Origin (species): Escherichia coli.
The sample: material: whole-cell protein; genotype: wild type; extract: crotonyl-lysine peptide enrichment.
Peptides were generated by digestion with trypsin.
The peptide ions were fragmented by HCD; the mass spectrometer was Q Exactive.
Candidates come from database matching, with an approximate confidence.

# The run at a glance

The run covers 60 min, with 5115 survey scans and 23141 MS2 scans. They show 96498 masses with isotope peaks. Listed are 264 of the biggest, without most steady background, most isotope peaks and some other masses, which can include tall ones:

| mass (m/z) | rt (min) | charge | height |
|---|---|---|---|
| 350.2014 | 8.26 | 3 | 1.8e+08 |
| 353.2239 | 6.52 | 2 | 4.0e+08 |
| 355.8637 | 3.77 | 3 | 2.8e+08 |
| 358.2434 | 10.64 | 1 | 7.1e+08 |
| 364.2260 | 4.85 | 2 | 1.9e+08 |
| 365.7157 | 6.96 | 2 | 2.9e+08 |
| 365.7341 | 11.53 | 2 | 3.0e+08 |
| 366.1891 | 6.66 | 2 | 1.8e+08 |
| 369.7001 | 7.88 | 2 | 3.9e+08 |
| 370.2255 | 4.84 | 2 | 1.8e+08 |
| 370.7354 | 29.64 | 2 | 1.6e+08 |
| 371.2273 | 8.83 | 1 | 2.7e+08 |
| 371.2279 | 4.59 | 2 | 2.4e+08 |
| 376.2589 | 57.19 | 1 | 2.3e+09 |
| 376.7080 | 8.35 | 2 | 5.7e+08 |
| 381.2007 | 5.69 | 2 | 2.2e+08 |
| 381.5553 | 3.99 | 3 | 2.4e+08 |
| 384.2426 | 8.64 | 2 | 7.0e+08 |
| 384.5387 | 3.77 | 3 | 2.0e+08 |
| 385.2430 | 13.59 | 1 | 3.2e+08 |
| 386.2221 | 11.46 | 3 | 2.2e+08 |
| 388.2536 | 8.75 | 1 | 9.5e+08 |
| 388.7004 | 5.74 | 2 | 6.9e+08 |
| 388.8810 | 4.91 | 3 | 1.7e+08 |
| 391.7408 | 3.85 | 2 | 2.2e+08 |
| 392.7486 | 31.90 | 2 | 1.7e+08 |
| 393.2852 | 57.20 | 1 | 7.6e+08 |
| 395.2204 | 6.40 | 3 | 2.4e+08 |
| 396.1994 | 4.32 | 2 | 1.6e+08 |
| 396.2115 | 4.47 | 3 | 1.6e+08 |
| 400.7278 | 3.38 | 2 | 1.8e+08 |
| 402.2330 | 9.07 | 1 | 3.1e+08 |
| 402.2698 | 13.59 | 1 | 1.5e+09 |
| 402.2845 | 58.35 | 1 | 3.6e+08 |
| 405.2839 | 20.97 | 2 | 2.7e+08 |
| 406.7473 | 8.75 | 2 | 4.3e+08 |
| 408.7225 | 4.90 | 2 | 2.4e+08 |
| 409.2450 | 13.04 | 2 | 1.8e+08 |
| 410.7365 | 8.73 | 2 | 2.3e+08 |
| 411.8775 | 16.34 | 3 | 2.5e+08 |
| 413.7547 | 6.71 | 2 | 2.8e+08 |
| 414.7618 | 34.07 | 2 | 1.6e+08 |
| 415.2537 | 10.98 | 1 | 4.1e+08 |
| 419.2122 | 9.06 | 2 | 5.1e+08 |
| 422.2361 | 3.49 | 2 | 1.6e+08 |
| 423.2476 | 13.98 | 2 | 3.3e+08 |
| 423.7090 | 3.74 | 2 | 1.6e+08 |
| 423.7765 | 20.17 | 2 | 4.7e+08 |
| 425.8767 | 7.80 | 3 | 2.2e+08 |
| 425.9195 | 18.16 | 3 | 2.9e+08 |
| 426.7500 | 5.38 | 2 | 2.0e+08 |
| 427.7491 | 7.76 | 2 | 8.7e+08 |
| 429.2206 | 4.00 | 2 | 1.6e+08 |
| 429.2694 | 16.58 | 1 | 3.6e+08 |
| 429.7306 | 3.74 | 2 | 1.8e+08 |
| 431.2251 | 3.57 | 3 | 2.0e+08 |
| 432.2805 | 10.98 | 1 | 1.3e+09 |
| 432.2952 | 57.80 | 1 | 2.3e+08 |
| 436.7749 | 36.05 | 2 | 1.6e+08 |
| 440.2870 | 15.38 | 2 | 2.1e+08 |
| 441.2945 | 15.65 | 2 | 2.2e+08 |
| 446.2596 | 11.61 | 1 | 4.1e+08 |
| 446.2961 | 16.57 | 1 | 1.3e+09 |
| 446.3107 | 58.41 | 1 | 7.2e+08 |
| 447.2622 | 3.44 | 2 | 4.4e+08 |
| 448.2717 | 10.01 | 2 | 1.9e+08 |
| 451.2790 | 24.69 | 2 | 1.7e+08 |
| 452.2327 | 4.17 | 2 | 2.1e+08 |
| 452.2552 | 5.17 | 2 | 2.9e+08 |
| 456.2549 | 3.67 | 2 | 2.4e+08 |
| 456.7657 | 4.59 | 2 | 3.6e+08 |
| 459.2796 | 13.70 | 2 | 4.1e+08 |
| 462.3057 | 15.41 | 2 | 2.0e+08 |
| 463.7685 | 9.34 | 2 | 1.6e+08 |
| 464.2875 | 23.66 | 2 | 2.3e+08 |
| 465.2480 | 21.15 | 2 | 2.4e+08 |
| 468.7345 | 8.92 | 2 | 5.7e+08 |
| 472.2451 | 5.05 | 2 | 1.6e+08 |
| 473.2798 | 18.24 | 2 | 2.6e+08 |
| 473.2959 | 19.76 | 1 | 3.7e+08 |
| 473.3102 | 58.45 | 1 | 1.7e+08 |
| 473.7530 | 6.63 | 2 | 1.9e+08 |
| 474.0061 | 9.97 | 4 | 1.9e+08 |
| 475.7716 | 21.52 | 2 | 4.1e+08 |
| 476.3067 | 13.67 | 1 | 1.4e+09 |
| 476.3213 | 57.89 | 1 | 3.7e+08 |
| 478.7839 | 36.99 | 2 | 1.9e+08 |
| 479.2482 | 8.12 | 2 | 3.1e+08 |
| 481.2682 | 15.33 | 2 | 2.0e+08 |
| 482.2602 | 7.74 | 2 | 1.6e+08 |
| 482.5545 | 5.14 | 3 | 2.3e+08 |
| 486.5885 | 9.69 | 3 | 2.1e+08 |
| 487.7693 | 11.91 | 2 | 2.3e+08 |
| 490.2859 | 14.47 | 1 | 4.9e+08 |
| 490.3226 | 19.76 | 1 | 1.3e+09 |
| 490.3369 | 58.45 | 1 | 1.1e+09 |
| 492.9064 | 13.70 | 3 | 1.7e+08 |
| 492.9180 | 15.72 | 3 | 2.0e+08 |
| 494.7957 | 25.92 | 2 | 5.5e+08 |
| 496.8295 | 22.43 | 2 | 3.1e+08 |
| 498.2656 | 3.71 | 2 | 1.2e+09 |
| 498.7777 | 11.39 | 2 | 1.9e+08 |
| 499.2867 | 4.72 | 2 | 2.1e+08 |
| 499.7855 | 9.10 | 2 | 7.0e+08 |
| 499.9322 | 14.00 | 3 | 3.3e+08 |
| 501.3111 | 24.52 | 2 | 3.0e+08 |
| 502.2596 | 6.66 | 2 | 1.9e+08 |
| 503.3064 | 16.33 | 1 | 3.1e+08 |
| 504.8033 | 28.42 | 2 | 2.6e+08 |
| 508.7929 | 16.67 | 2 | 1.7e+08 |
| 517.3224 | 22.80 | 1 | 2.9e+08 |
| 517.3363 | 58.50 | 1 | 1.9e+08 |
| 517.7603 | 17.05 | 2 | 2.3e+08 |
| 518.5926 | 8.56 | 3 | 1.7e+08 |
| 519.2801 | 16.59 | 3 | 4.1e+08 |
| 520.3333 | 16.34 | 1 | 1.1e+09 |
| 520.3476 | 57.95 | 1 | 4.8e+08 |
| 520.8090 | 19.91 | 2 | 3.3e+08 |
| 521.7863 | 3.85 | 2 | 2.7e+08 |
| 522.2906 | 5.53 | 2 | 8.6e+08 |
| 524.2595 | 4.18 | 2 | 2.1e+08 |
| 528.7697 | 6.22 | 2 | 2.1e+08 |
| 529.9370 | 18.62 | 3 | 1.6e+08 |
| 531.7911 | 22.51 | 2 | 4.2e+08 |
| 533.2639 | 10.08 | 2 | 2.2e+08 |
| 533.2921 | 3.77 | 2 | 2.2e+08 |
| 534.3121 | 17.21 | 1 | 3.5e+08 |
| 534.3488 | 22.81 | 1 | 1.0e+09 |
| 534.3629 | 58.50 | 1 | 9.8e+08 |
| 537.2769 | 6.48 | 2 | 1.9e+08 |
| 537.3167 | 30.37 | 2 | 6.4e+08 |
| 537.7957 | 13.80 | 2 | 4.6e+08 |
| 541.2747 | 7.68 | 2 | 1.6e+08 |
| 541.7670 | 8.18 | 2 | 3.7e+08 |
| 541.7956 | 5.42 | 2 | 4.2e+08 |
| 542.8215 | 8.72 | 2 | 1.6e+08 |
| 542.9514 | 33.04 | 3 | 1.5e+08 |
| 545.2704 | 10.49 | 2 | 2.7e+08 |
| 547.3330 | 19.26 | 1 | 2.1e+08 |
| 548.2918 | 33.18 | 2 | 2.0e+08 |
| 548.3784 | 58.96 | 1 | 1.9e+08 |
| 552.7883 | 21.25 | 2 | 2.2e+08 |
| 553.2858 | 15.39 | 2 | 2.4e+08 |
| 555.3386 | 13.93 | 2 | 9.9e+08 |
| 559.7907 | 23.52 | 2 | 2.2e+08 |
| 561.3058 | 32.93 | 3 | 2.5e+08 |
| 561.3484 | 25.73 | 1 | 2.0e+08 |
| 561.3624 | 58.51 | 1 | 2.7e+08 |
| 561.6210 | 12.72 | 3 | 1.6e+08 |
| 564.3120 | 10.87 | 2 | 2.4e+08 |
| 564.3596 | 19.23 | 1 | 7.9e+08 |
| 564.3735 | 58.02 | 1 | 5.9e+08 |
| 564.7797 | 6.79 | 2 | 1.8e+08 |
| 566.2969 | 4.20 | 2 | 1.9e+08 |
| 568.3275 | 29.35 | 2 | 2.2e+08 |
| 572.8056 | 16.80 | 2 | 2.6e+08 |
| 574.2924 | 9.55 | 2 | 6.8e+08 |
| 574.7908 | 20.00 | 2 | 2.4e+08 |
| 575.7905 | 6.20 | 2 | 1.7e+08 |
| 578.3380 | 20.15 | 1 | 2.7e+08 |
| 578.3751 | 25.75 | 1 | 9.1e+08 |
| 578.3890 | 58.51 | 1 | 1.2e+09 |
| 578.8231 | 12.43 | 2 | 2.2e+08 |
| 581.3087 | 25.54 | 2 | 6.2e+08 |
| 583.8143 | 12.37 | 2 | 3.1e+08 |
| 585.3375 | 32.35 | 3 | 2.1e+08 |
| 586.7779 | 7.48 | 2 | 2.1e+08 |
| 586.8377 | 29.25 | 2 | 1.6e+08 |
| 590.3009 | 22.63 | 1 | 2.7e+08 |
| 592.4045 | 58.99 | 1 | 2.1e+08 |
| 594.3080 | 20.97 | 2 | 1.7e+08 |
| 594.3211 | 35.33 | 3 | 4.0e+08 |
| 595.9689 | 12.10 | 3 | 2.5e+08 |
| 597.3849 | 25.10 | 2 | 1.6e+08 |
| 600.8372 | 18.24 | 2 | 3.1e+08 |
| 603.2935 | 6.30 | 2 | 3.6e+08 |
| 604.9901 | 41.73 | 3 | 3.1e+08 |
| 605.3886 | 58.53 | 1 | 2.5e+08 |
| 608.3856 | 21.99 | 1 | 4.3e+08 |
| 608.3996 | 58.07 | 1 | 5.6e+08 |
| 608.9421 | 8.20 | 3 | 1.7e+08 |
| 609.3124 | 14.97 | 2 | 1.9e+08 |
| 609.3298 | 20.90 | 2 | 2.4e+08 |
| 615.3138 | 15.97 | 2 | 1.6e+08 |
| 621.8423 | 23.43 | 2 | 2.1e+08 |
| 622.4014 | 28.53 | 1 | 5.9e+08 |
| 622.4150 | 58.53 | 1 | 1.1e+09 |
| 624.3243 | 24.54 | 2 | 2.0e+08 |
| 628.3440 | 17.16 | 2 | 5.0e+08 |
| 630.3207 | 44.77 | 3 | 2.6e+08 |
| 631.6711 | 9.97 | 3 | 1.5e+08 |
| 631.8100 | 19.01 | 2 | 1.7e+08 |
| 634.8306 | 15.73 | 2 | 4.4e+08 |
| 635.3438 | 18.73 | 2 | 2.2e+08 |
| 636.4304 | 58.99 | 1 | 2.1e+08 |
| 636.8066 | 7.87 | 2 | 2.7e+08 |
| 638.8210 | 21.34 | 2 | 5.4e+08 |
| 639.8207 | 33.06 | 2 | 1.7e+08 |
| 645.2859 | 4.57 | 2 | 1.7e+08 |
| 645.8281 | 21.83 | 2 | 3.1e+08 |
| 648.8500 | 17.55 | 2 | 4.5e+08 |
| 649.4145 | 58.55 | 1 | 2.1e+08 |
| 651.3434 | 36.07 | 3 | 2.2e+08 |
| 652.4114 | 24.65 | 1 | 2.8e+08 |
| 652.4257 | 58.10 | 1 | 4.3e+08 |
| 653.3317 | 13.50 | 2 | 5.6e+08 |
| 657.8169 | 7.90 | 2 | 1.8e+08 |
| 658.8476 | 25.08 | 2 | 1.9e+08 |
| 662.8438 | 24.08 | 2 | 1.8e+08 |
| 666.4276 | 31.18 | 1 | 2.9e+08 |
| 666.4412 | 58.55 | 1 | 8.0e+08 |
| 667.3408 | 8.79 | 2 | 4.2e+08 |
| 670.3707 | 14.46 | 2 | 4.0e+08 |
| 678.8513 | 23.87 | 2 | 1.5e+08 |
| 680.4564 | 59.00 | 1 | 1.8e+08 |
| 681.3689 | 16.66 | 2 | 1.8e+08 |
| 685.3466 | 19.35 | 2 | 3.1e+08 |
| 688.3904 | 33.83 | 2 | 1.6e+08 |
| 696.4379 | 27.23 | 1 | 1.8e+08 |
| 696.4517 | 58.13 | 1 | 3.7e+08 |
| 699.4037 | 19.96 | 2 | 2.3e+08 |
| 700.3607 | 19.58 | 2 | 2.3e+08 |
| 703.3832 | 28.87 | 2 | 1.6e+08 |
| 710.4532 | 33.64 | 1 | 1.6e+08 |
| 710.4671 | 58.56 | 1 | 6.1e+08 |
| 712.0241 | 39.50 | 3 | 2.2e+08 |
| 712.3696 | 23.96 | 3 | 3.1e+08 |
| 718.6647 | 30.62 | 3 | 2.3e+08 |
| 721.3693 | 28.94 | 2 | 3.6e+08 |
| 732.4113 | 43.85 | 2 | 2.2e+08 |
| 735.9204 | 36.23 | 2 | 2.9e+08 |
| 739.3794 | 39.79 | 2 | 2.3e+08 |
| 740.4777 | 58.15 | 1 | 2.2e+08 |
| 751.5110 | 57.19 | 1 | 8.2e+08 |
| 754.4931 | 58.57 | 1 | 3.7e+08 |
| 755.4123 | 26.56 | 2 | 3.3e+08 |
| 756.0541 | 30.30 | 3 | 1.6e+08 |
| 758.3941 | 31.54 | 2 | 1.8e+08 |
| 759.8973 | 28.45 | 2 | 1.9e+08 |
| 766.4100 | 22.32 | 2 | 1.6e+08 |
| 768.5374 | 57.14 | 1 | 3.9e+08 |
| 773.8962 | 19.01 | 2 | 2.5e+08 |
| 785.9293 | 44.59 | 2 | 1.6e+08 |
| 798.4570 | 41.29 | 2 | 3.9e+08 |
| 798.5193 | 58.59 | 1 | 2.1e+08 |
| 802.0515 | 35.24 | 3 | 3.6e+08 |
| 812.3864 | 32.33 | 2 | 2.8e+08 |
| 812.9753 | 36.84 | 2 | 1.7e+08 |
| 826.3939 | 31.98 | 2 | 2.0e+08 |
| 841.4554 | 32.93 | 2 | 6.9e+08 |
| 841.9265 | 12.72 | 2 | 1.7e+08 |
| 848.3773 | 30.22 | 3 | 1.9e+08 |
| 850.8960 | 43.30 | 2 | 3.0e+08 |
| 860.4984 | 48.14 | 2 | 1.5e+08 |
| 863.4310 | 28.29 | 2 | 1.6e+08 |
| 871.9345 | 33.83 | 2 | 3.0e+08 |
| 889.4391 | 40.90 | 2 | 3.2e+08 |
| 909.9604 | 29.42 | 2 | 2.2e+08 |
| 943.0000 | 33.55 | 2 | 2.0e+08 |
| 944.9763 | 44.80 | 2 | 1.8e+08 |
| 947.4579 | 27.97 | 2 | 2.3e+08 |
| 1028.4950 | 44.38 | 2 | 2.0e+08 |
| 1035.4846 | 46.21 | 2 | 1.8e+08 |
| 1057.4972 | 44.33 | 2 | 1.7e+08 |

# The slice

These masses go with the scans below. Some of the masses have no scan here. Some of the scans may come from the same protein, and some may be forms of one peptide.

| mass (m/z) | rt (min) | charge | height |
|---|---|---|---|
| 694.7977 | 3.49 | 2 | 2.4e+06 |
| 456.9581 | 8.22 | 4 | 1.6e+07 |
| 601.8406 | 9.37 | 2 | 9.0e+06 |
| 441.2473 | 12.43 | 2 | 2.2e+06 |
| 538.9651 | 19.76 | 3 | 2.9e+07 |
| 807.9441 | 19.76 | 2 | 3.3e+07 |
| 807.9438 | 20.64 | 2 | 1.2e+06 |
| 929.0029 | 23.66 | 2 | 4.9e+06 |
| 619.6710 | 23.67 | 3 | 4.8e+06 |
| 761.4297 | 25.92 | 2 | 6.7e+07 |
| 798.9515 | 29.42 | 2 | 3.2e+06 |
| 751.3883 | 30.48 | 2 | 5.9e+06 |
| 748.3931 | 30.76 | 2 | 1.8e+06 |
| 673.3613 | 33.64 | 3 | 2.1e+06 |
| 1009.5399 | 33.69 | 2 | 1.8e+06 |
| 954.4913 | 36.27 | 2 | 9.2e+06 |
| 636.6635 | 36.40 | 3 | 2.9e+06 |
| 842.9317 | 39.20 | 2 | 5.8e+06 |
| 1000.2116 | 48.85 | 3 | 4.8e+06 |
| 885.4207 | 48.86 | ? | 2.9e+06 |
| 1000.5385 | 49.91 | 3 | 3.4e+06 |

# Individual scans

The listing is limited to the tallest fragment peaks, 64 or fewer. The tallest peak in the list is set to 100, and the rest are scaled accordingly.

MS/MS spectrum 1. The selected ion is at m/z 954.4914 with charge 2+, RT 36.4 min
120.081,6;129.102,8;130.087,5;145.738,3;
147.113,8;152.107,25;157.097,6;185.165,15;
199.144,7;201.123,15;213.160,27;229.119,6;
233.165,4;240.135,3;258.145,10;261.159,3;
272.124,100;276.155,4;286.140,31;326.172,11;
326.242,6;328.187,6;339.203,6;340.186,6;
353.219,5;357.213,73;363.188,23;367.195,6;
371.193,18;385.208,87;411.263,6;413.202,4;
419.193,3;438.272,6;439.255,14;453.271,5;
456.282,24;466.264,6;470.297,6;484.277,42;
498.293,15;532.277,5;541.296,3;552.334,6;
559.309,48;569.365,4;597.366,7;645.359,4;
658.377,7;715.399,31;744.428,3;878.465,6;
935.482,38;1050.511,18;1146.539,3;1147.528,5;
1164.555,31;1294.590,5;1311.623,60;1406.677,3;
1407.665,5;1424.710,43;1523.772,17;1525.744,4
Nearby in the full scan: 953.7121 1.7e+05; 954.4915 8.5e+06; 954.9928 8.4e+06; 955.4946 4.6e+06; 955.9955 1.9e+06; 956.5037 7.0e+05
Fragment ions: 147.113 y1, 276.155 y2, 363.188 y3, 559.309 y4, 658.377 y5, 715.399 y6, 878.465 y7, 935.482 y8, 1050.511 y9, 1164.555 y10, 1311.623 y11, 1424.710 y12, 1523.772 y13, 157.097 b2, 272.124 b3, 385.208 b4, 484.277 b5, 597.366 b6, 744.428 b7, 130.087 y1-NH3, 258.145 y2-H2O, 541.296 y4-H2O, 1146.539 y10-H2O, 1147.528 y10-NH3, 1294.590 y11-NH3, 367.195 b4-H2O, 466.264 b5-H2O, 129.102 a2, 357.213 a4, 456.282 a5, 569.365 a6, 185.165 int(IV-CO), 201.123 int(DI-CO), 213.160 int(IV), 229.119 int(DI), 233.165 int(IF-CO), 261.159 int(IF), 286.140 int(GDI), 326.242 int(IVI), 328.187 int(DIV), 353.219 int(GVK[+68.0262]), 413.202 int(K[+68.0262]SE), 120.081 Imm-F
First choice: VGDIVIFNDGYGVK[+68.0262]SEK, 0.99

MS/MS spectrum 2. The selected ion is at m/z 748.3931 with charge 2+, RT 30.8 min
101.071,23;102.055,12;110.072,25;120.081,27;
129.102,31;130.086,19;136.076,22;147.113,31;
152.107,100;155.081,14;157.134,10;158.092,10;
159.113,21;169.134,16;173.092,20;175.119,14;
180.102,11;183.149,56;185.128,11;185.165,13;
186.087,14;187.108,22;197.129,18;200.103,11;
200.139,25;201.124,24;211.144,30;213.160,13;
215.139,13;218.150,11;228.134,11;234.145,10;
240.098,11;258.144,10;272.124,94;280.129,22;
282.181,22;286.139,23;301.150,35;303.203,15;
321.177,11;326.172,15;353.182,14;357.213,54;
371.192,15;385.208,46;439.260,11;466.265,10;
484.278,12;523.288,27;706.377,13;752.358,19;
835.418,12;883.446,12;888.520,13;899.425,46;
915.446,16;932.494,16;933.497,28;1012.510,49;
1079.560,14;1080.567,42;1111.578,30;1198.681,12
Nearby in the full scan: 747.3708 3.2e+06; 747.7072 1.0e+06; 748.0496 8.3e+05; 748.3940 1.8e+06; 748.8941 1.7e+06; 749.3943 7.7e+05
Compared with scan 1, this peptide measures about 412.20 Da lighter. Shared peaks include scan 1's b3, b4, b5 and y1. Moved by the same mass: scan 1's y6 to 303.203 (y3 here), y7 to 466.265 (y4 here), y8 to 523.288 (y5 here), y10 to 752.358 (y7 here), y11 to 899.425 (y8 here).
Fragment ions: 147.113 y1, 303.203 y3, 466.265 y4, 523.288 y5, 752.358 y7, 899.425 y8, 1012.510 y9, 1111.578 y10, 272.124 b3, 385.208 b4, 484.278 b5, 130.086 y1-NH3, 129.102 a2, 357.213 a4, 286.139 int(GDI), 120.081 Imm-F, 136.076 Imm-Y
First choice: VGDIVIFNDGYGVK, 0.99

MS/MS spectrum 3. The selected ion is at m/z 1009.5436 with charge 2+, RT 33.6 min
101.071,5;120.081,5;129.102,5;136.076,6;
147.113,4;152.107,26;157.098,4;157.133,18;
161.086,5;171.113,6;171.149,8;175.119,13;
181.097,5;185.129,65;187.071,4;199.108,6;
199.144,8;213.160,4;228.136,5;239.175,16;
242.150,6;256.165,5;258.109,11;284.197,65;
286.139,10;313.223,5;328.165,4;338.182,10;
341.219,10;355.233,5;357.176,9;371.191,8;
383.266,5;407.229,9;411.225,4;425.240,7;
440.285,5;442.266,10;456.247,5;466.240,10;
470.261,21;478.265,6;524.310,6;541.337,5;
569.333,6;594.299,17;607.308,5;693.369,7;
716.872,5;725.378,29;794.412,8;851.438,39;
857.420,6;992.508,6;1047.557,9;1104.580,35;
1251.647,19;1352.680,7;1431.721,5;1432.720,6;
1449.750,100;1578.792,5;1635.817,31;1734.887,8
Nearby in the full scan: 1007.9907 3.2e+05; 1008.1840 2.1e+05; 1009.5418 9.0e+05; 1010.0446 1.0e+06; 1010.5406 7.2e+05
Fragment ions: 175.119 y1, 338.182 y2, 466.240 y3, 594.299 y4, 693.369 y5, 794.412 y6, 851.438 y7, 1047.557 y8, 1104.580 y9, 1251.647 y10, 1449.750 y12, 725.378 y12++, 1578.792 y13, 1635.817 y14, 1734.887 y15, 185.129 b2, 284.197 b3, 383.266 b4, 440.285 b5, 569.333 b6, 1432.720 y12-NH3, 716.872 y12-NH3++, 157.133 a2, 541.337 a6, 129.102 int(VG-CO), 157.098 int(VG), 171.113 int(PT-CO), 171.149 int(VV-CO), 181.097 int(PT-H2O), 187.071 int(GE), 199.108 int(PT), 199.144 int(VV), 213.160 int(LV), 228.136 int(VQ), 256.165 int(VVG), 286.139 int(VGE), 101.071 Imm-Q, 120.081 Imm-F, 136.076 Imm-Y
First choice: ALVVGEPTFGK[+68.0262]GTVQQYR, 0.99

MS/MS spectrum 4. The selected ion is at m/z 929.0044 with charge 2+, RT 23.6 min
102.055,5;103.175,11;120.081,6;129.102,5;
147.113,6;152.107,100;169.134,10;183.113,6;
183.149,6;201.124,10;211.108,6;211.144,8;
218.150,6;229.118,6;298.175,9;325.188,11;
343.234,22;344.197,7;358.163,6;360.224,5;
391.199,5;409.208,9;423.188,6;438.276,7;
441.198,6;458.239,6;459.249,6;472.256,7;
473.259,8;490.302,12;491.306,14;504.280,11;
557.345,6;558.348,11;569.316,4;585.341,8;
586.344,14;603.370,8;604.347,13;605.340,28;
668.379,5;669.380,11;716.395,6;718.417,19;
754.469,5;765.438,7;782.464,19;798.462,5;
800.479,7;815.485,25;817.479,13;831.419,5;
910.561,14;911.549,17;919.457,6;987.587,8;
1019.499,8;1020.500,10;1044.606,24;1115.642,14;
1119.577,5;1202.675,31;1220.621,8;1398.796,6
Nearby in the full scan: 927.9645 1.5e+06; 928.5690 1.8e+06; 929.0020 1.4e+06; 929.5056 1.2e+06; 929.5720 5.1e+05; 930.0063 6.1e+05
Fragment ions: 147.113 y1, 218.150 y2, 360.224 y4, 504.280 y6, 718.417 y8, 817.479 y9, 987.587 y11, 1044.606 y12, 1115.642 y13, 1202.675 y14, 1398.796 y15, 229.118 b2, 358.163 b3, 129.102 y1-H2O, 211.108 b2-H2O, 441.198 b4-H2O, 102.055 a1, 201.124 a2
First choice: EVETK[+68.0262]SAGGIVLTGSAAAK, 0.99

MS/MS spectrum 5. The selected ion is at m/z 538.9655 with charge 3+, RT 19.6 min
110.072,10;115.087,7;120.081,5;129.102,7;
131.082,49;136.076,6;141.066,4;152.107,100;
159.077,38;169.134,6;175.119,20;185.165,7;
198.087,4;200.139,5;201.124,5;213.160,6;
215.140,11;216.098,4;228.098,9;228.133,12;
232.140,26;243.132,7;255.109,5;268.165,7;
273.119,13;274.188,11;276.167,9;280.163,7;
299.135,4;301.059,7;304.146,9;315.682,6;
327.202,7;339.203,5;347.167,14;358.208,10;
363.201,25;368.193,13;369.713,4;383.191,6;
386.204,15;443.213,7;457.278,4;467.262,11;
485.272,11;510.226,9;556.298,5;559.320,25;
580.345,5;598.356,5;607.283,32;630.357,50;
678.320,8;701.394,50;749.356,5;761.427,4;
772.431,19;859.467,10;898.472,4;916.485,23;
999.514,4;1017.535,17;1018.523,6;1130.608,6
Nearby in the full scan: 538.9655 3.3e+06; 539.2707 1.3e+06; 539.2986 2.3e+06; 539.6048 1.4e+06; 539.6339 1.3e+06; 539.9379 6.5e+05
Fragment ions: 175.119 y1, 276.167 y2, 363.201 y3, 559.320 y4, 280.163 y4++, 630.357 y5, 315.682 y5++, 701.394 y6, 772.431 y7, 859.467 y8, 916.485 y9, 1017.535 y10, 1130.608 y11, 159.077 b2, 216.098 b3, 273.119 b4, 386.204 b5, 485.272 b6, 598.356 b7, 898.472 y9-H2O, 999.514 y10-H2O, 141.066 b2-H2O, 198.087 b3-H2O, 255.109 b4-H2O, 368.193 b5-H2O, 467.262 b6-H2O, 580.345 b7-H2O, 131.082 a2, 358.208 a5, 457.278 a6, 185.165 int(IV-CO), 213.160 int(IV), 215.140 int(LT), 228.133 int(GGI), 268.165 int(AK[+68.0262]), 327.202 int(GGIV), 339.203 int(AAK[+68.0262])
First choice: SAGGIVLTGSAAAK[+68.0262]STR, 0.99

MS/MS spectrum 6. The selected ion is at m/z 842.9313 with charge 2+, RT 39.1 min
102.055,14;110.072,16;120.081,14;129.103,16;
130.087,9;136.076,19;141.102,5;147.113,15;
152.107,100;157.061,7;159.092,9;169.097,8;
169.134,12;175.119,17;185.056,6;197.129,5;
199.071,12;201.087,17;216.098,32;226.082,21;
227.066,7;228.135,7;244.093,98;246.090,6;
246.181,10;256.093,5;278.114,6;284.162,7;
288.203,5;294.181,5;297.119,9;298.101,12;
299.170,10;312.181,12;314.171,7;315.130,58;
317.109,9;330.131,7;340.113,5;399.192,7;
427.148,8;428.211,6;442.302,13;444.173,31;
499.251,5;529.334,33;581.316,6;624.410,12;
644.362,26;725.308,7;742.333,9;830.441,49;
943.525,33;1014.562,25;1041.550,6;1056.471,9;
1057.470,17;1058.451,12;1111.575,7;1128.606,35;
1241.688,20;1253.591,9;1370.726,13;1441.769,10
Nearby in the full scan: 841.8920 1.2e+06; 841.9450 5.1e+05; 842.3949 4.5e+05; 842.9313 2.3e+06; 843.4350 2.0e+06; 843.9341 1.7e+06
Fragment ions: 147.113 y1, 246.181 y2, 442.302 y3, 529.334 y4, 644.362 y5, 830.441 y6, 943.525 y7, 1014.562 y8, 1128.606 y9, 1241.688 y10, 1370.726 y11, 1441.769 y12, 244.093 b2, 315.130 b3, 444.173 b4, 742.333 b7, 129.103 y1-H2O, 130.087 y1-NH3, 1111.575 y9-NH3, 226.082 b2-H2O, 227.066 b2-NH3, 297.119 b3-H2O, 298.101 b3-NH3, 427.148 b4-NH3, 725.308 b7-NH3, 216.098 a2, 201.087 int(EA), 228.135 int(LN), 284.162 int(SK[+68.0262]), 299.170 int(LNA), 314.171 int(AEL), 330.131 int(EAE), 428.211 int(AELN), 102.055 Imm-E, 159.092 Imm-W
First choice: NEAELNALWDSK[+68.0262]VK, 0.99

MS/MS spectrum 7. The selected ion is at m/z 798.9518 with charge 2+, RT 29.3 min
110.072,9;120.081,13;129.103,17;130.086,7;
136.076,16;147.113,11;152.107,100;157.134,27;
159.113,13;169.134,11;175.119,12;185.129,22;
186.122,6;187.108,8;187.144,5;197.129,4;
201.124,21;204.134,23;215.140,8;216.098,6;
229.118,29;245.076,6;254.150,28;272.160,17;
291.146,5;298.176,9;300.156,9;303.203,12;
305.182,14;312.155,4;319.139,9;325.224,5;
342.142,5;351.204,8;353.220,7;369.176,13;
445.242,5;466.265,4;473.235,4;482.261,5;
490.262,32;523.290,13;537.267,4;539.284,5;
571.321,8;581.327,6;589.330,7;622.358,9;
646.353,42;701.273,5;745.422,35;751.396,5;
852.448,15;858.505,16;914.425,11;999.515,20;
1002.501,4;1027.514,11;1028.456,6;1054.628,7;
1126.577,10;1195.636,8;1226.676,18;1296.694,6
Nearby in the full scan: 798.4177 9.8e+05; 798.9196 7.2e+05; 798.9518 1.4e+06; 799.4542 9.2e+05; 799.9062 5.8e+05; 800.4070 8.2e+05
Fragment ions: 147.113 y1, 204.134 y2, 305.182 y3, 490.262 y5, 589.330 y6, 646.353 y7, 745.422 y8, 858.505 y9, 1054.628 y10, 1226.676 y12, 185.129 b2, 272.160 b3, 129.103 y1-H2O, 130.086 y1-NH3, 186.122 y2-H2O, 187.108 y2-NH3, 473.235 y5-NH3, 571.321 y6-H2O, 254.150 b3-H2O, 353.220 b4-H2O, 157.134 a2, 369.176 int(GDK[+68.0262]), 482.261 int(GDK[+68.0262]I)
First choice: AISVGDK[+68.0262]IVGVGQTGK, 0.90

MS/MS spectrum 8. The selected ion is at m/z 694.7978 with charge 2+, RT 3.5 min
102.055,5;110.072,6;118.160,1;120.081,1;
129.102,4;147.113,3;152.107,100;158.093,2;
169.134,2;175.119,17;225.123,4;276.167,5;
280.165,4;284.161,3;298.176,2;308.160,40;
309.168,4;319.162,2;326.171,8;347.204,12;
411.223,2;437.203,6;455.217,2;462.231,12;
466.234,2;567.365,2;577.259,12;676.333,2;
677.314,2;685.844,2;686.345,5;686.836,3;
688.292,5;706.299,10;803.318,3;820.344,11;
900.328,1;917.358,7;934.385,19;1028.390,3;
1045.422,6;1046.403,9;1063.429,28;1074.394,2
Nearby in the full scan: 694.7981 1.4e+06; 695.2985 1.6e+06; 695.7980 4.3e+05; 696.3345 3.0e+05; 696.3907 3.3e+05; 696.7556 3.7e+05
Fragment ions: 175.119 y1, 276.167 y2, 347.204 y3, 462.231 y4, 577.259 y5, 706.299 y6, 820.344 y7, 934.385 y8, 1063.429 y9, 326.171 b2, 455.217 b3, 158.093 y1-NH3, 688.292 y6-H2O, 803.318 y7-NH3, 917.358 y8-NH3, 1045.422 y9-H2O, 1046.403 y9-NH3, 308.160 b2-H2O, 437.203 b3-H2O, 102.055 a1, 298.176 a2
First choice: EK[+68.0262]ENNEDDATR, 0.99

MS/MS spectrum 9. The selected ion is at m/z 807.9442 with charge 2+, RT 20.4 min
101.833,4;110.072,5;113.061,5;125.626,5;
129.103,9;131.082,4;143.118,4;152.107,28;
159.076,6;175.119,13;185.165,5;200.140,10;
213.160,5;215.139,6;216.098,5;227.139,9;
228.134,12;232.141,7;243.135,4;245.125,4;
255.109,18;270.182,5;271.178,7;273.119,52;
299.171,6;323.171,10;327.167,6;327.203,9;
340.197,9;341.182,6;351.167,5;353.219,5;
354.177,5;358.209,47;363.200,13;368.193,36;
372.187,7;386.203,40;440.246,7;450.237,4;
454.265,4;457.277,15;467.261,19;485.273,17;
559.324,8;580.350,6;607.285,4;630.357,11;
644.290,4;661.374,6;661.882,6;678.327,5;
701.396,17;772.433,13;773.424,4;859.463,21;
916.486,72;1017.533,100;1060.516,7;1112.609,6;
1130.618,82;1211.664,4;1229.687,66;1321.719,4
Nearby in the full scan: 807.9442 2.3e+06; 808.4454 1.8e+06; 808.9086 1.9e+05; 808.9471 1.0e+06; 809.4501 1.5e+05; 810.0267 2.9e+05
The same neutral mass as scan 5, at another charge. The peaks in common include scan 5's y4, y5, y6, y7, y8, y9, y10 and y11.
Fragment ions: 175.119 y1, 363.200 y3, 559.324 y4, 630.357 y5, 701.396 y6, 772.433 y7, 859.463 y8, 916.486 y9, 1017.533 y10, 1130.618 y11, 1229.687 y12, 159.076 b2, 216.098 b3, 273.119 b4, 386.203 b5, 485.273 b6, 450.237 y9-NH3++, 1112.609 y11-H2O, 255.109 b4-H2O, 368.193 b5-H2O, 467.261 b6-H2O, 580.350 b7-H2O, 1321.719 b15-H2O, 131.082 a2, 245.125 a4, 358.209 a5, 457.277 a6, 185.165 int(IV-CO), 213.160 int(IV), 215.139 int(LT), 228.134 int(GGI), 270.182 int(GIV), 299.171 int(AGGI), 327.203 int(GGIV)
First choice: SAGGIVLTGSAAAK[+68.0262]STR, 0.99

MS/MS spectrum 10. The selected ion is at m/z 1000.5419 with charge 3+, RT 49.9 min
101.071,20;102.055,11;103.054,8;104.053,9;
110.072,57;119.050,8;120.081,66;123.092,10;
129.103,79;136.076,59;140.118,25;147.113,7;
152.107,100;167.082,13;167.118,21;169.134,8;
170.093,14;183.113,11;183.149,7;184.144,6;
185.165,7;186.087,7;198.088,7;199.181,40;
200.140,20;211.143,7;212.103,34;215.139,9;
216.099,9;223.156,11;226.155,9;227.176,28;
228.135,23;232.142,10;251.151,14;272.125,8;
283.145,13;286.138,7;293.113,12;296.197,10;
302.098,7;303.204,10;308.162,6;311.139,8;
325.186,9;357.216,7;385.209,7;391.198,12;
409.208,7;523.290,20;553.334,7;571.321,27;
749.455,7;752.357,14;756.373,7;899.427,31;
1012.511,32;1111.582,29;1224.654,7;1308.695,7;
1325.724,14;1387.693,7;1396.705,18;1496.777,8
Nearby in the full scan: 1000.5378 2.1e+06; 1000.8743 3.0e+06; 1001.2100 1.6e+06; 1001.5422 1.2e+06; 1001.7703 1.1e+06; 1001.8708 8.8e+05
Fragment ions: 147.113 y1, 303.204 y3, 152.107 y3++, 523.290 y5, 752.357 y7, 899.427 y8, 1012.511 y9, 1111.582 y10, 1224.654 y11, 1396.705 y13, 227.176 b2, 756.373 b7, 1308.695 b12, 129.103 y1-H2O, 199.181 a2, 183.149 int(PL-CO), 211.143 int(PL), 226.155 int(KP), 272.125 int(VGD), 286.138 int(GEV), 296.197 int(VK[+68.0262]), 302.098 int(EN[+0.9840]G), 357.216 int(EVK), 385.209 int(VGDI), 102.055 Imm-E, 120.081 Imm-F, 136.076 Imm-Y
First choice: ILEN[+0.9840]GEVKPLDVK[+68.0262]VGDIVIFNDGYGVK, 0.40

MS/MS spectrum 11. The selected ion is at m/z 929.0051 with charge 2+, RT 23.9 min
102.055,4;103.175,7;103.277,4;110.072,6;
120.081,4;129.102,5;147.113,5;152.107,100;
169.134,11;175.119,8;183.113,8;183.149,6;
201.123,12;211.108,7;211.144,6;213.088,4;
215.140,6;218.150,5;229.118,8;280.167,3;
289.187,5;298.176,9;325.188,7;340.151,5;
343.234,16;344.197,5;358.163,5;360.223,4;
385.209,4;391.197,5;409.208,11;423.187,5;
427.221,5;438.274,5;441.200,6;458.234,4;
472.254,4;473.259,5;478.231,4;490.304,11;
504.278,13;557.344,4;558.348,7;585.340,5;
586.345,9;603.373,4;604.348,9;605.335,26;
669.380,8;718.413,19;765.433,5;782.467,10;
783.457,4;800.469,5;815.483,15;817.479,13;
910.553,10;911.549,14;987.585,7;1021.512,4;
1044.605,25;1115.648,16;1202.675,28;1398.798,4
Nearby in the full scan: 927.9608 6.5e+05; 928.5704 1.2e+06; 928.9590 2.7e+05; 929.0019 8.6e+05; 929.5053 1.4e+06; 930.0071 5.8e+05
Same precursor as scan 4 and at about the same time. Recurring here: that scan's y6, y8, y9, y11, y12, y13, y14 and y15.
Fragment ions: 147.113 y1, 218.150 y2, 289.187 y3, 360.223 y4, 504.278 y6, 718.413 y8, 817.479 y9, 987.585 y11, 1044.605 y12, 1115.648 y13, 1202.675 y14, 1398.798 y15, 229.118 b2, 358.163 b3, 129.102 y1-H2O, 211.108 b2-H2O, 340.151 b3-H2O, 441.200 b4-H2O, 102.055 a1, 201.123 a2, 385.209 int(TK[+68.0262]S), 409.208 int(ETK[+68.0262]-H2O), 427.221 int(ETK[+68.0262])
First choice: EVETK[+68.0262]SAGGIVLTGSAAAK, 0.99

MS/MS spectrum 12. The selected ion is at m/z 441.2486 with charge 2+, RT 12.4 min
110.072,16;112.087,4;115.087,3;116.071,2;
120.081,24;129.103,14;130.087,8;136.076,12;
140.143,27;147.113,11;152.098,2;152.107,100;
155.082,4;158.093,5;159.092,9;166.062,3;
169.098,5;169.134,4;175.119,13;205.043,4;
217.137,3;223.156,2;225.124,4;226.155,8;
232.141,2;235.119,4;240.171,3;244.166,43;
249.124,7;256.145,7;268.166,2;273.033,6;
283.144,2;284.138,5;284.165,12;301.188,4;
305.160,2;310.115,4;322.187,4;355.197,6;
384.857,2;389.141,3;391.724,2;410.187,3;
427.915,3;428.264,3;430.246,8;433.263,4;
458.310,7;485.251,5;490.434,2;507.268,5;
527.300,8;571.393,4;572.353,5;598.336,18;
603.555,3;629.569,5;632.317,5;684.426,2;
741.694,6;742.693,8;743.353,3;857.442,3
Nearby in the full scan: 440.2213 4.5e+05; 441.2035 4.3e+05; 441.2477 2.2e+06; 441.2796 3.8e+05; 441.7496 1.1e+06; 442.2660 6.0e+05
Fragment ions: 147.113 y1, 244.166 y2, 430.246 y3, 527.300 y4, 598.336 y5, 355.197 b3, 129.103 y1-H2O, 130.087 y1-NH3, 226.155 y2-H2O, 159.092 Imm-W
First choice: SK[+68.0262]APWPK, 0.99

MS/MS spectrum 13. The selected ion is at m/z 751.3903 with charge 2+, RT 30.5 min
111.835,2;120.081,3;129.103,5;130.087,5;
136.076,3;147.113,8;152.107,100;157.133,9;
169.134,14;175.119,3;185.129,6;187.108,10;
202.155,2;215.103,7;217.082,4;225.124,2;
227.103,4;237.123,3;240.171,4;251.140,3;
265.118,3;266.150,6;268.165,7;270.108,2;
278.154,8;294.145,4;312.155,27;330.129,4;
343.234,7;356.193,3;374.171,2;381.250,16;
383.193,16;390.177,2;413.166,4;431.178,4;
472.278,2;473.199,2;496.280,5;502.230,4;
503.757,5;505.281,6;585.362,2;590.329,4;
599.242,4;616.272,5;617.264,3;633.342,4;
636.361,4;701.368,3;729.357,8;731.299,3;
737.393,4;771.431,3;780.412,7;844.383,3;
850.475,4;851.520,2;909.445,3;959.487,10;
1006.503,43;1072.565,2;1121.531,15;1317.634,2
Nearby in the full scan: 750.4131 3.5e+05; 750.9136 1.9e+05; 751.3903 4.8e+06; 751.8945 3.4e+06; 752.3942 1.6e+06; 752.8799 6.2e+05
Fragment ions: 147.113 y1, 278.154 y2, 505.281 y4, 633.342 y5, 780.412 y6, 909.445 y7, 1006.503 y8, 503.757 y8++, 1121.531 y9, 185.129 b2, 381.250 b3, 496.280 b4, 129.103 y1-H2O, 130.087 y1-NH3, 157.133 a2, 356.193 int(QNI), 374.171 int(PEF), 383.193 int(AK[+68.0262]D), 390.177 int(FQN), 502.230 int(PEFQ), 616.272 int(PEFQN), 729.357 int(PEFQNI), 120.081 Imm-F
First choice: IAK[+68.0262]DPEFQNIMK, 0.99

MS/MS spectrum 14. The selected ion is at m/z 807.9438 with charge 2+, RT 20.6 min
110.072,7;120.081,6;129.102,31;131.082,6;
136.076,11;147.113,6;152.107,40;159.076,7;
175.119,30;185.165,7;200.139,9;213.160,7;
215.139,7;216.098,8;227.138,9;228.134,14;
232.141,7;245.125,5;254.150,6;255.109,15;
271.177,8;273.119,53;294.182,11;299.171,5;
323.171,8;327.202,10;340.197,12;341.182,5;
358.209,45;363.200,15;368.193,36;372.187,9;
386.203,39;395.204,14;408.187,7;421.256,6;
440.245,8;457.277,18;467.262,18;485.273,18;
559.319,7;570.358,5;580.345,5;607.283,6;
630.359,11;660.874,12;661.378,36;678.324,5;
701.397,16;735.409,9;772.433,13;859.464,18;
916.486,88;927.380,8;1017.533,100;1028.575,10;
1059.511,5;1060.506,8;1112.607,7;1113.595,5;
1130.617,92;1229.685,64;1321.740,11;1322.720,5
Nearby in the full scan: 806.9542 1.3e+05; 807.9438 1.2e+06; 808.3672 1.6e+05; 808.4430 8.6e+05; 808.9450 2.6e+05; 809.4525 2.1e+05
Same precursor as scan 9 and at about the same time. Recurring here: scan 9's y5, y6, y7, y8, y9, y10, y11 and y12.
Fragment ions: 175.119 y1, 363.200 y3, 559.319 y4, 630.359 y5, 701.397 y6, 772.433 y7, 859.464 y8, 916.486 y9, 1017.533 y10, 1130.617 y11, 1229.685 y12, 159.076 b2, 216.098 b3, 273.119 b4, 386.203 b5, 485.273 b6, 1112.607 y11-H2O, 1113.595 y11-NH3, 255.109 b4-H2O, 368.193 b5-H2O, 467.262 b6-H2O, 580.345 b7-H2O, 131.082 a2, 245.125 a4, 358.209 a5, 457.277 a6, 185.165 int(IV-CO), 213.160 int(IV), 215.139 int(LT), 228.134 int(GGI), 299.171 int(AGGI), 327.202 int(GGIV)
First choice: SAGGIVLTGSAAAK[+68.0262]STR, 0.99

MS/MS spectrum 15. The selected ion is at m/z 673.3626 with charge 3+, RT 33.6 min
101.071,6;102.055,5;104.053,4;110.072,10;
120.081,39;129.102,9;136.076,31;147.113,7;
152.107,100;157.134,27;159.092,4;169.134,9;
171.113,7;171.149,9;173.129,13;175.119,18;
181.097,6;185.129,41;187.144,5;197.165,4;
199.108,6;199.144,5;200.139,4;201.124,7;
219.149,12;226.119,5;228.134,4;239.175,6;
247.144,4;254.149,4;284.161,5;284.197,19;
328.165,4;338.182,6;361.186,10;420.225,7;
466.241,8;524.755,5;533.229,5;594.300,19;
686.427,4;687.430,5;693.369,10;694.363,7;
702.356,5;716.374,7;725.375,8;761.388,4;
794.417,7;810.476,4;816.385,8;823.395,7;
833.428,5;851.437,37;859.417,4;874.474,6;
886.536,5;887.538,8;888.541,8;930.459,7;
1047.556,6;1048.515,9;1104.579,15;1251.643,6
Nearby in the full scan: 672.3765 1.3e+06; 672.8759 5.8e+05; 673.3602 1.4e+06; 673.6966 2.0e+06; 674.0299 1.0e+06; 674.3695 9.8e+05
Same neutral mass as scan 3, at another charge and at about the same time. Recurring here: scan 3's y4, y5, y6, y7, y8, y9, y10 and y12++.
Fragment ions: 175.119 y1, 338.182 y2, 466.241 y3, 594.300 y4, 693.369 y5, 794.417 y6, 851.437 y7, 1047.556 y8, 1104.579 y9, 1251.643 y10, 725.375 y12++, 185.129 b2, 284.197 b3, 833.428 y7-H2O, 716.374 y12-H2O++, 157.134 a2, 171.113 int(PT-CO), 171.149 int(VV-CO), 173.129 int(TV-CO), 181.097 int(PT-H2O), 199.108 int(PT), 199.144 int(VV), 200.139 int(VQ-CO), 201.124 int(TV), 228.134 int(VQ), 254.149 int(GK[+68.0262]), 101.071 Imm-Q, 102.055 Imm-E, 120.081 Imm-F, 136.076 Imm-Y
First choice: ALVVGEPTFGK[+68.0262]GTVQQYR, 0.99

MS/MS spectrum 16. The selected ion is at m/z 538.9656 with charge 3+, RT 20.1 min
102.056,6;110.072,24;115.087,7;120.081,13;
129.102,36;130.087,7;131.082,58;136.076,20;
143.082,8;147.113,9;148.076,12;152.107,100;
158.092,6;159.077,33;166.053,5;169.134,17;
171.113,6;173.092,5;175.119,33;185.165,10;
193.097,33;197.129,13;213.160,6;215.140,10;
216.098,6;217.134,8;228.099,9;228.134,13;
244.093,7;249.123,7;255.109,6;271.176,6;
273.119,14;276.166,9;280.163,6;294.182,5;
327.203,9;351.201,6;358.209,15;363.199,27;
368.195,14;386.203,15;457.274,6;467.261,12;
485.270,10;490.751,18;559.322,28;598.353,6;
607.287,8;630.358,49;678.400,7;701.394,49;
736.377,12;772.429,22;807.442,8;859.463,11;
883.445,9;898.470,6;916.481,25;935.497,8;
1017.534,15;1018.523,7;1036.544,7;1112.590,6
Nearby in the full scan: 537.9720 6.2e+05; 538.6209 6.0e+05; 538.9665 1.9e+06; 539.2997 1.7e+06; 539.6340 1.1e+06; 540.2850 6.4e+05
Same precursor as scan 5. Recurring here: that scan's y4, y4++, y5, y6, y7, y8, y9 and y10.
Fragment ions: 175.119 y1, 276.166 y2, 363.199 y3, 559.322 y4, 280.163 y4++, 630.358 y5, 701.394 y6, 351.201 y6++, 772.429 y7, 859.463 y8, 916.481 y9, 1017.534 y10, 159.077 b2, 216.098 b3, 273.119 b4, 386.203 b5, 485.270 b6, 598.353 b7, 158.092 y1-NH3, 898.470 y9-H2O, 255.109 b4-H2O, 368.195 b5-H2O, 467.261 b6-H2O, 131.082 a2, 358.209 a5, 457.274 a6, 115.087 int(AA-CO), 143.082 int(AA), 171.113 int(GI), 185.165 int(IV-CO), 197.129 int(LT-H2O), 213.160 int(IV), 215.140 int(LT), 228.134 int(GGI), 327.203 int(GGIV)
First choice: SAGGIVLTGSAAAK[+68.0262]STR, 0.99

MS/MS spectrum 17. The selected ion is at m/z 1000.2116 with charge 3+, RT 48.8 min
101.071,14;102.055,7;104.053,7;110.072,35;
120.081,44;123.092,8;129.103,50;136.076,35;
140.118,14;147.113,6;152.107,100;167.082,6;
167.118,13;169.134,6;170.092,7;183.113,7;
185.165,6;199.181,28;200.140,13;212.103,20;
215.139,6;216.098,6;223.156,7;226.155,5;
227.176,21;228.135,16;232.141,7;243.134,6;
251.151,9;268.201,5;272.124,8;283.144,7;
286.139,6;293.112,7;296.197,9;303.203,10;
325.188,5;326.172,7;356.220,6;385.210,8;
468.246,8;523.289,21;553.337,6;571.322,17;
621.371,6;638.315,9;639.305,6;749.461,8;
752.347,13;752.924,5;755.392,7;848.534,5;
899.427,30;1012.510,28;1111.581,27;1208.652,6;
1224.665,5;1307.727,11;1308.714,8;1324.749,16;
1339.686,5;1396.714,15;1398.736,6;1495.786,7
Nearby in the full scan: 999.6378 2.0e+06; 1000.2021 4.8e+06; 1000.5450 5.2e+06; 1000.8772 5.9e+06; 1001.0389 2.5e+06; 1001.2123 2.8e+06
Compared with scan 2, the neutral mass is about 1502.84 Da heavier. The peaks in common include scan 2's y1, y3, y5, y8, y9 and y10.
Fragment ions: 147.113 y1, 303.203 y3, 152.107 y3++, 523.289 y5, 638.315 y6, 899.427 y8, 1012.510 y9, 1111.581 y10, 1224.665 y11, 1339.686 y12, 1396.714 y13, 1495.786 y14, 227.176 b2, 356.220 b3, 755.392 b7, 1208.652 b11, 1307.727 b12, 129.103 y1-H2O, 639.305 b6-NH3, 199.181 a2, 215.139 int(LE-CO), 226.155 int(KP), 243.134 int(LE), 268.201 int(VK[+68.0262]-CO), 272.124 int(VGD), 286.139 int(GEV), 296.197 int(VK[+68.0262]), 326.172 int(PLD), 385.210 int(VGDI), 468.246 int(K[+68.0262]VGD), 102.055 Imm-E, 120.081 Imm-F, 136.076 Imm-Y
First choice: ILENGEVKPLDVK[+68.0262]VGDIVIFNDGYGVK, 0.98

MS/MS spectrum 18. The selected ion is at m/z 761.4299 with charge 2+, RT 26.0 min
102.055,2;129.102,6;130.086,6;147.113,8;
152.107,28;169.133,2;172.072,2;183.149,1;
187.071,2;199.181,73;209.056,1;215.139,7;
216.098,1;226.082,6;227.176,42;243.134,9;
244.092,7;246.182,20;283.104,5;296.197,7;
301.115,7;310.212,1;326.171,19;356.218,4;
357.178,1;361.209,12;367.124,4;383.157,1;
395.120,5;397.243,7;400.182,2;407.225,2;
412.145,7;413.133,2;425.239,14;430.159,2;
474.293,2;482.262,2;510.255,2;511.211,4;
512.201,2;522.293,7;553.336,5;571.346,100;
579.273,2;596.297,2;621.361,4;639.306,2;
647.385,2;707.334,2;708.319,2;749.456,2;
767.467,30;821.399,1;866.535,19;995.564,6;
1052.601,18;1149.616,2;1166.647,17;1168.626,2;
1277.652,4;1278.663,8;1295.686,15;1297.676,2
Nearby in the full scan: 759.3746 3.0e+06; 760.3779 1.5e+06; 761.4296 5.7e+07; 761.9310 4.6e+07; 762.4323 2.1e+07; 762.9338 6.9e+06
Against scan 17, this peptide measures about 1476.77 Da lighter. Recurring here: scan 17's b2, b3 and y1.
Fragment ions: 147.113 y1, 246.182 y2, 361.209 y3, 474.293 y4, 571.346 y5, 767.467 y6, 866.535 y7, 1052.601 y9, 1166.647 y10, 1295.686 y11, 227.176 b2, 356.218 b3, 129.102 y1-H2O, 130.086 y1-NH3, 553.336 y5-H2O, 749.456 y6-H2O, 1149.616 y10-NH3, 1278.663 y11-NH3, 510.255 b5-NH3, 199.181 a2, 172.072 int(NG), 187.071 int(GE), 215.139 int(LE-CO), 216.098 int(EN-CO), 226.082 int(EN-H2O), 243.134 int(LE), 244.092 int(EN), 283.104 int(ENG-H2O), 296.197 int(VK[+68.0262]), 301.115 int(ENG), 326.171 int(PLD), 357.178 int(LEN), 400.182 int(NGEV), 425.239 int(EVK[+68.0262]), 430.159 int(ENGE), 482.262 int(GEVK[+68.0262]), 522.293 int(EVK[+68.0262]P), 102.055 Imm-E
First choice: ILENGEVK[+68.0262]PLDVK, 0.99

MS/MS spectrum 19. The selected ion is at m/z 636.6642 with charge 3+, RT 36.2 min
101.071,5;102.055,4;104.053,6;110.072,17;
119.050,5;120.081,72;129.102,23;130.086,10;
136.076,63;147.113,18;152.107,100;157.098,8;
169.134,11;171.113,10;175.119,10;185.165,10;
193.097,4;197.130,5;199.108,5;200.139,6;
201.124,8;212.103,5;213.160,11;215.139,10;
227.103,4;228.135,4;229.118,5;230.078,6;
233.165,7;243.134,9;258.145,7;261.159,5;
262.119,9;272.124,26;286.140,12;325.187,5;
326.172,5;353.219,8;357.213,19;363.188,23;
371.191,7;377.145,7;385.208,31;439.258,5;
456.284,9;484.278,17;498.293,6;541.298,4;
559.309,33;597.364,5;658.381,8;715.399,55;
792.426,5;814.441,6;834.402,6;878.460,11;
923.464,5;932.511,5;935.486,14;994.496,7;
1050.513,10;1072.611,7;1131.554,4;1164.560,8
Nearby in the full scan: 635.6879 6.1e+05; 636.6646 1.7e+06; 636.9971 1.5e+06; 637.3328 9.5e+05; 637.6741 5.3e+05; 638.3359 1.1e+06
The same neutral mass as scan 1, at another charge and at about the same time. The peaks in common include scan 1's y3, y4, y5, y6, y7, y8, y9 and y10.
Fragment ions: 147.113 y1, 363.188 y3, 559.309 y4, 658.381 y5, 715.399 y6, 878.460 y7, 935.486 y8, 1050.513 y9, 1164.560 y10, 157.098 b2, 272.124 b3, 385.208 b4, 484.278 b5, 597.364 b6, 130.086 y1-NH3, 258.145 y2-H2O, 541.298 y4-H2O, 129.102 a2, 357.213 a4, 456.284 a5, 185.165 int(IV-CO), 201.124 int(DI-CO), 213.160 int(IV), 229.118 int(DI), 230.078 int(ND), 233.165 int(IF-CO), 261.159 int(IF), 262.119 int(FN), 286.140 int(GDI), 353.219 int(GVK[+68.0262]), 377.145 int(FND), 102.055 Imm-E, 120.081 Imm-F, 136.076 Imm-Y
First choice: VGDIVIFNDGYGVK[+68.0262]SEK, 0.99

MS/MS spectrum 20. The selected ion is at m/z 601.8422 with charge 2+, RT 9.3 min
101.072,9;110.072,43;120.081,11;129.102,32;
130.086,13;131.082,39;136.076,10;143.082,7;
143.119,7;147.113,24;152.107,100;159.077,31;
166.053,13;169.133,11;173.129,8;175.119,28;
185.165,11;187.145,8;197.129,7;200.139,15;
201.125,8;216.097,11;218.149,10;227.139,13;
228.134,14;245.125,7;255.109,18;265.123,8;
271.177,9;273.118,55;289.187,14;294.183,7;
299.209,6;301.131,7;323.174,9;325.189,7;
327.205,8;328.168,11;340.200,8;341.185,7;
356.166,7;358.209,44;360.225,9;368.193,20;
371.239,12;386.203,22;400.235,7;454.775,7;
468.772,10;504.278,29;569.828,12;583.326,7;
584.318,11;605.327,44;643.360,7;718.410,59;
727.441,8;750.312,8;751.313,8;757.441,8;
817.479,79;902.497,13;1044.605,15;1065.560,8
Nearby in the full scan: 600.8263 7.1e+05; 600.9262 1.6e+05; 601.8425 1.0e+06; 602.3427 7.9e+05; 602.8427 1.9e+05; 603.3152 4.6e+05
Against scan 14, the neutral mass is about 412.20 Da lighter. The peaks in common include that scan's b2, b3, b4 and b5. Moved by the same mass: that scan's y4 to 147.113 (y1 here), y5 to 218.149 (y2 here), y6 to 289.187 (y3 here), y7 to 360.225 (y4 here), y9 to 504.278 (y6 here).
Fragment ions: 147.113 y1, 218.149 y2, 289.187 y3, 360.225 y4, 504.278 y6, 605.327 y7, 718.410 y8, 817.479 y9, 1044.605 y12, 159.077 b2, 216.097 b3, 273.118 b4, 386.203 b5, 129.102 y1-H2O, 130.086 y1-NH3, 200.139 y2-H2O, 201.125 y2-NH3, 271.177 y3-H2O, 400.235 y9-H2O++, 255.109 b4-H2O, 368.193 b5-H2O, 131.082 a2, 245.125 a4, 358.209 a5, 143.082 int(AA), 228.134 int(GGI), 327.205 int(GGIV)
First choice: SAGGIVLTGSAAAK, 0.99

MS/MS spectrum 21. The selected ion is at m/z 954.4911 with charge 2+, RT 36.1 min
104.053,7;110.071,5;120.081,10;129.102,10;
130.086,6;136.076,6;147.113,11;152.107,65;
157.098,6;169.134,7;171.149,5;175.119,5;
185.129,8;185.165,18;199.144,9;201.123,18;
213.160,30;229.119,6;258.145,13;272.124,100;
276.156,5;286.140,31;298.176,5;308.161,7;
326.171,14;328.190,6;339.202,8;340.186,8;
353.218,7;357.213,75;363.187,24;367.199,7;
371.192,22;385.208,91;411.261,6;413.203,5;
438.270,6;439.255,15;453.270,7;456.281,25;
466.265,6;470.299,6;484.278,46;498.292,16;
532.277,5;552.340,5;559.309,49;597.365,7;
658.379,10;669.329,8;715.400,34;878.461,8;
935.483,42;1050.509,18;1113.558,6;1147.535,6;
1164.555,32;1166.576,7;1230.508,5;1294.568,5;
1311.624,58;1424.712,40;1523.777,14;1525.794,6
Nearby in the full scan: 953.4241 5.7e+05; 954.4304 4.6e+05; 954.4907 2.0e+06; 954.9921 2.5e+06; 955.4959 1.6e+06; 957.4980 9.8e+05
The same precursor as scan 1 and at about the same time. Shared peaks include scan 1's y6, y7, y8, y9, y10, y11, y12 and y13.
Fragment ions: 147.113 y1, 276.156 y2, 363.187 y3, 559.309 y4, 658.379 y5, 715.400 y6, 878.461 y7, 935.483 y8, 1050.509 y9, 1164.555 y10, 1311.624 y11, 1424.712 y12, 1523.777 y13, 157.098 b2, 272.124 b3, 385.208 b4, 484.278 b5, 597.365 b6, 130.086 y1-NH3, 258.145 y2-H2O, 1147.535 y10-NH3, 367.199 b4-H2O, 466.265 b5-H2O, 129.102 a2, 357.213 a4, 456.281 a5, 185.165 int(IV-CO), 201.123 int(DI-CO), 213.160 int(IV), 229.119 int(DI), 286.140 int(GDI), 328.190 int(DIV), 353.218 int(GVK[+68.0262]), 413.203 int(K[+68.0262]SE), 120.081 Imm-F, 136.076 Imm-Y
First choice: VGDIVIFNDGYGVK[+68.0262]SEK, 0.99

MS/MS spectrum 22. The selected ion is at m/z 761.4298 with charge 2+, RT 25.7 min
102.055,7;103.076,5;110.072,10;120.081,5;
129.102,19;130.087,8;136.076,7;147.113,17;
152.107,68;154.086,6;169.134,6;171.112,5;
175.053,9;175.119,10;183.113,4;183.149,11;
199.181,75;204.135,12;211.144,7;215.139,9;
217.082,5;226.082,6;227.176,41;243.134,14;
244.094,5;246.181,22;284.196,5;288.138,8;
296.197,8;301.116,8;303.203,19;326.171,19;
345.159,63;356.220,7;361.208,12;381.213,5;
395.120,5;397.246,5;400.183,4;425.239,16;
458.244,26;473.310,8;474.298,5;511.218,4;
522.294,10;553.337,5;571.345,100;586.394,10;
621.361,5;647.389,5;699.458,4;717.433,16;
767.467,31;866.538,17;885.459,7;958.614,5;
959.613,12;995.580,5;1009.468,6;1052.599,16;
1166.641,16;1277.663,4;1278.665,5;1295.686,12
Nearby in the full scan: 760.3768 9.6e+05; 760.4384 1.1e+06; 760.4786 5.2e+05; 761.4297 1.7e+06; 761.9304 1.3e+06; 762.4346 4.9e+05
Same precursor as scan 18 and at about the same time. The peaks in common include that scan's y2, y3, y5, y6, y7, y9, y10 and y11.
Fragment ions: 147.113 y1, 246.181 y2, 361.208 y3, 571.345 y5, 767.467 y6, 866.538 y7, 995.580 y8, 1052.599 y9, 1166.641 y10, 1295.686 y11, 227.176 b2, 356.220 b3, 129.102 y1-H2O, 130.087 y1-NH3, 553.337 y5-H2O, 1277.663 y11-H2O, 1278.665 y11-NH3, 199.181 a2, 183.149 int(PL-CO), 211.144 int(PL), 215.139 int(LE-CO), 226.082 int(EN-H2O), 243.134 int(LE), 244.094 int(EN), 296.197 int(VK[+68.0262]), 301.116 int(ENG), 326.171 int(PLD), 400.183 int(NGEV), 425.239 int(EVK[+68.0262]), 522.294 int(EVK[+68.0262]P), 102.055 Imm-E
First choice: ILENGEVK[+68.0262]PLDVK, 0.99

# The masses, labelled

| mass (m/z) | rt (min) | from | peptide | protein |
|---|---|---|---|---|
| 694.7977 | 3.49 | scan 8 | EK[+68.0262]ENNEDDATR | prc |
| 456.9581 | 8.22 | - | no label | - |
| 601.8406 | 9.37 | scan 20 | SAGGIVLTGSAAAK | groES |
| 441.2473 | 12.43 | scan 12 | SK[+68.0262]APWPK | prc |
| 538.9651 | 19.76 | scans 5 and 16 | SAGGIVLTGSAAAK[+68.0262]STR | groES |
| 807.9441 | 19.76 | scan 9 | SAGGIVLTGSAAAK[+68.0262]STR | groES |
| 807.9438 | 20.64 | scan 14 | SAGGIVLTGSAAAK[+68.0262]STR | groES |
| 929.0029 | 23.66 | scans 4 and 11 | EVETK[+68.0262]SAGGIVLTGSAAAK | groES |
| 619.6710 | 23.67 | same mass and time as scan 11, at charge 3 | EVETK[+68.0262]SAGGIVLTGSAAAK | groES |
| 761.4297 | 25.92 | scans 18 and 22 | ILENGEVK[+68.0262]PLDVK | groES |
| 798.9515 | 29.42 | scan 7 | AISVGDK[+68.0262]IVGVGQTGK | prc |
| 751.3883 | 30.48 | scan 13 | IAK[+68.0262]DPEFQNIMK | prc |
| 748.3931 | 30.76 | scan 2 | VGDIVIFNDGYGVK | groES |
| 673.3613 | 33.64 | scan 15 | ALVVGEPTFGK[+68.0262]GTVQQYR | prc |
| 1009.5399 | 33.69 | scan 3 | ALVVGEPTFGK[+68.0262]GTVQQYR | prc |
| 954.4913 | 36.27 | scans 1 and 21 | VGDIVIFNDGYGVK[+68.0262]SEK | groES |
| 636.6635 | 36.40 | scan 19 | VGDIVIFNDGYGVK[+68.0262]SEK | groES |
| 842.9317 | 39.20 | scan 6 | NEAELNALWDSK[+68.0262]VK | prc |
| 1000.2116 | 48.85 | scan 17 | ILENGEVKPLDVK[+68.0262]VGDIVIFNDGYGVK | groES |
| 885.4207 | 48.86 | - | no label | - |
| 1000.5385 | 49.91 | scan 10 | ILEN[+0.9840]GEVKPLDVK[+68.0262]VGDIVIFNDGYGVK (only a guess) | groES, if the peptide is right |

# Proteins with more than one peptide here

- Scans 1, 2, 4, 5, 9, 11, 14, 16, 17, 18, 19, 20, 21 and 22: 7 peptides of Co-chaperonin GroES (groES, P0A6G1). These scans cover residues 16-37 and 48-77 of its 97 residues. Scan 10 may belong here too.
- Scans 3, 6, 7, 8, 12, 13 and 15: 6 peptides of Tail-specific protease (prc, P23865). These scans cover residues 151-171, 275-290, 467-484, 579-590 and 613-623 of its 682 residues.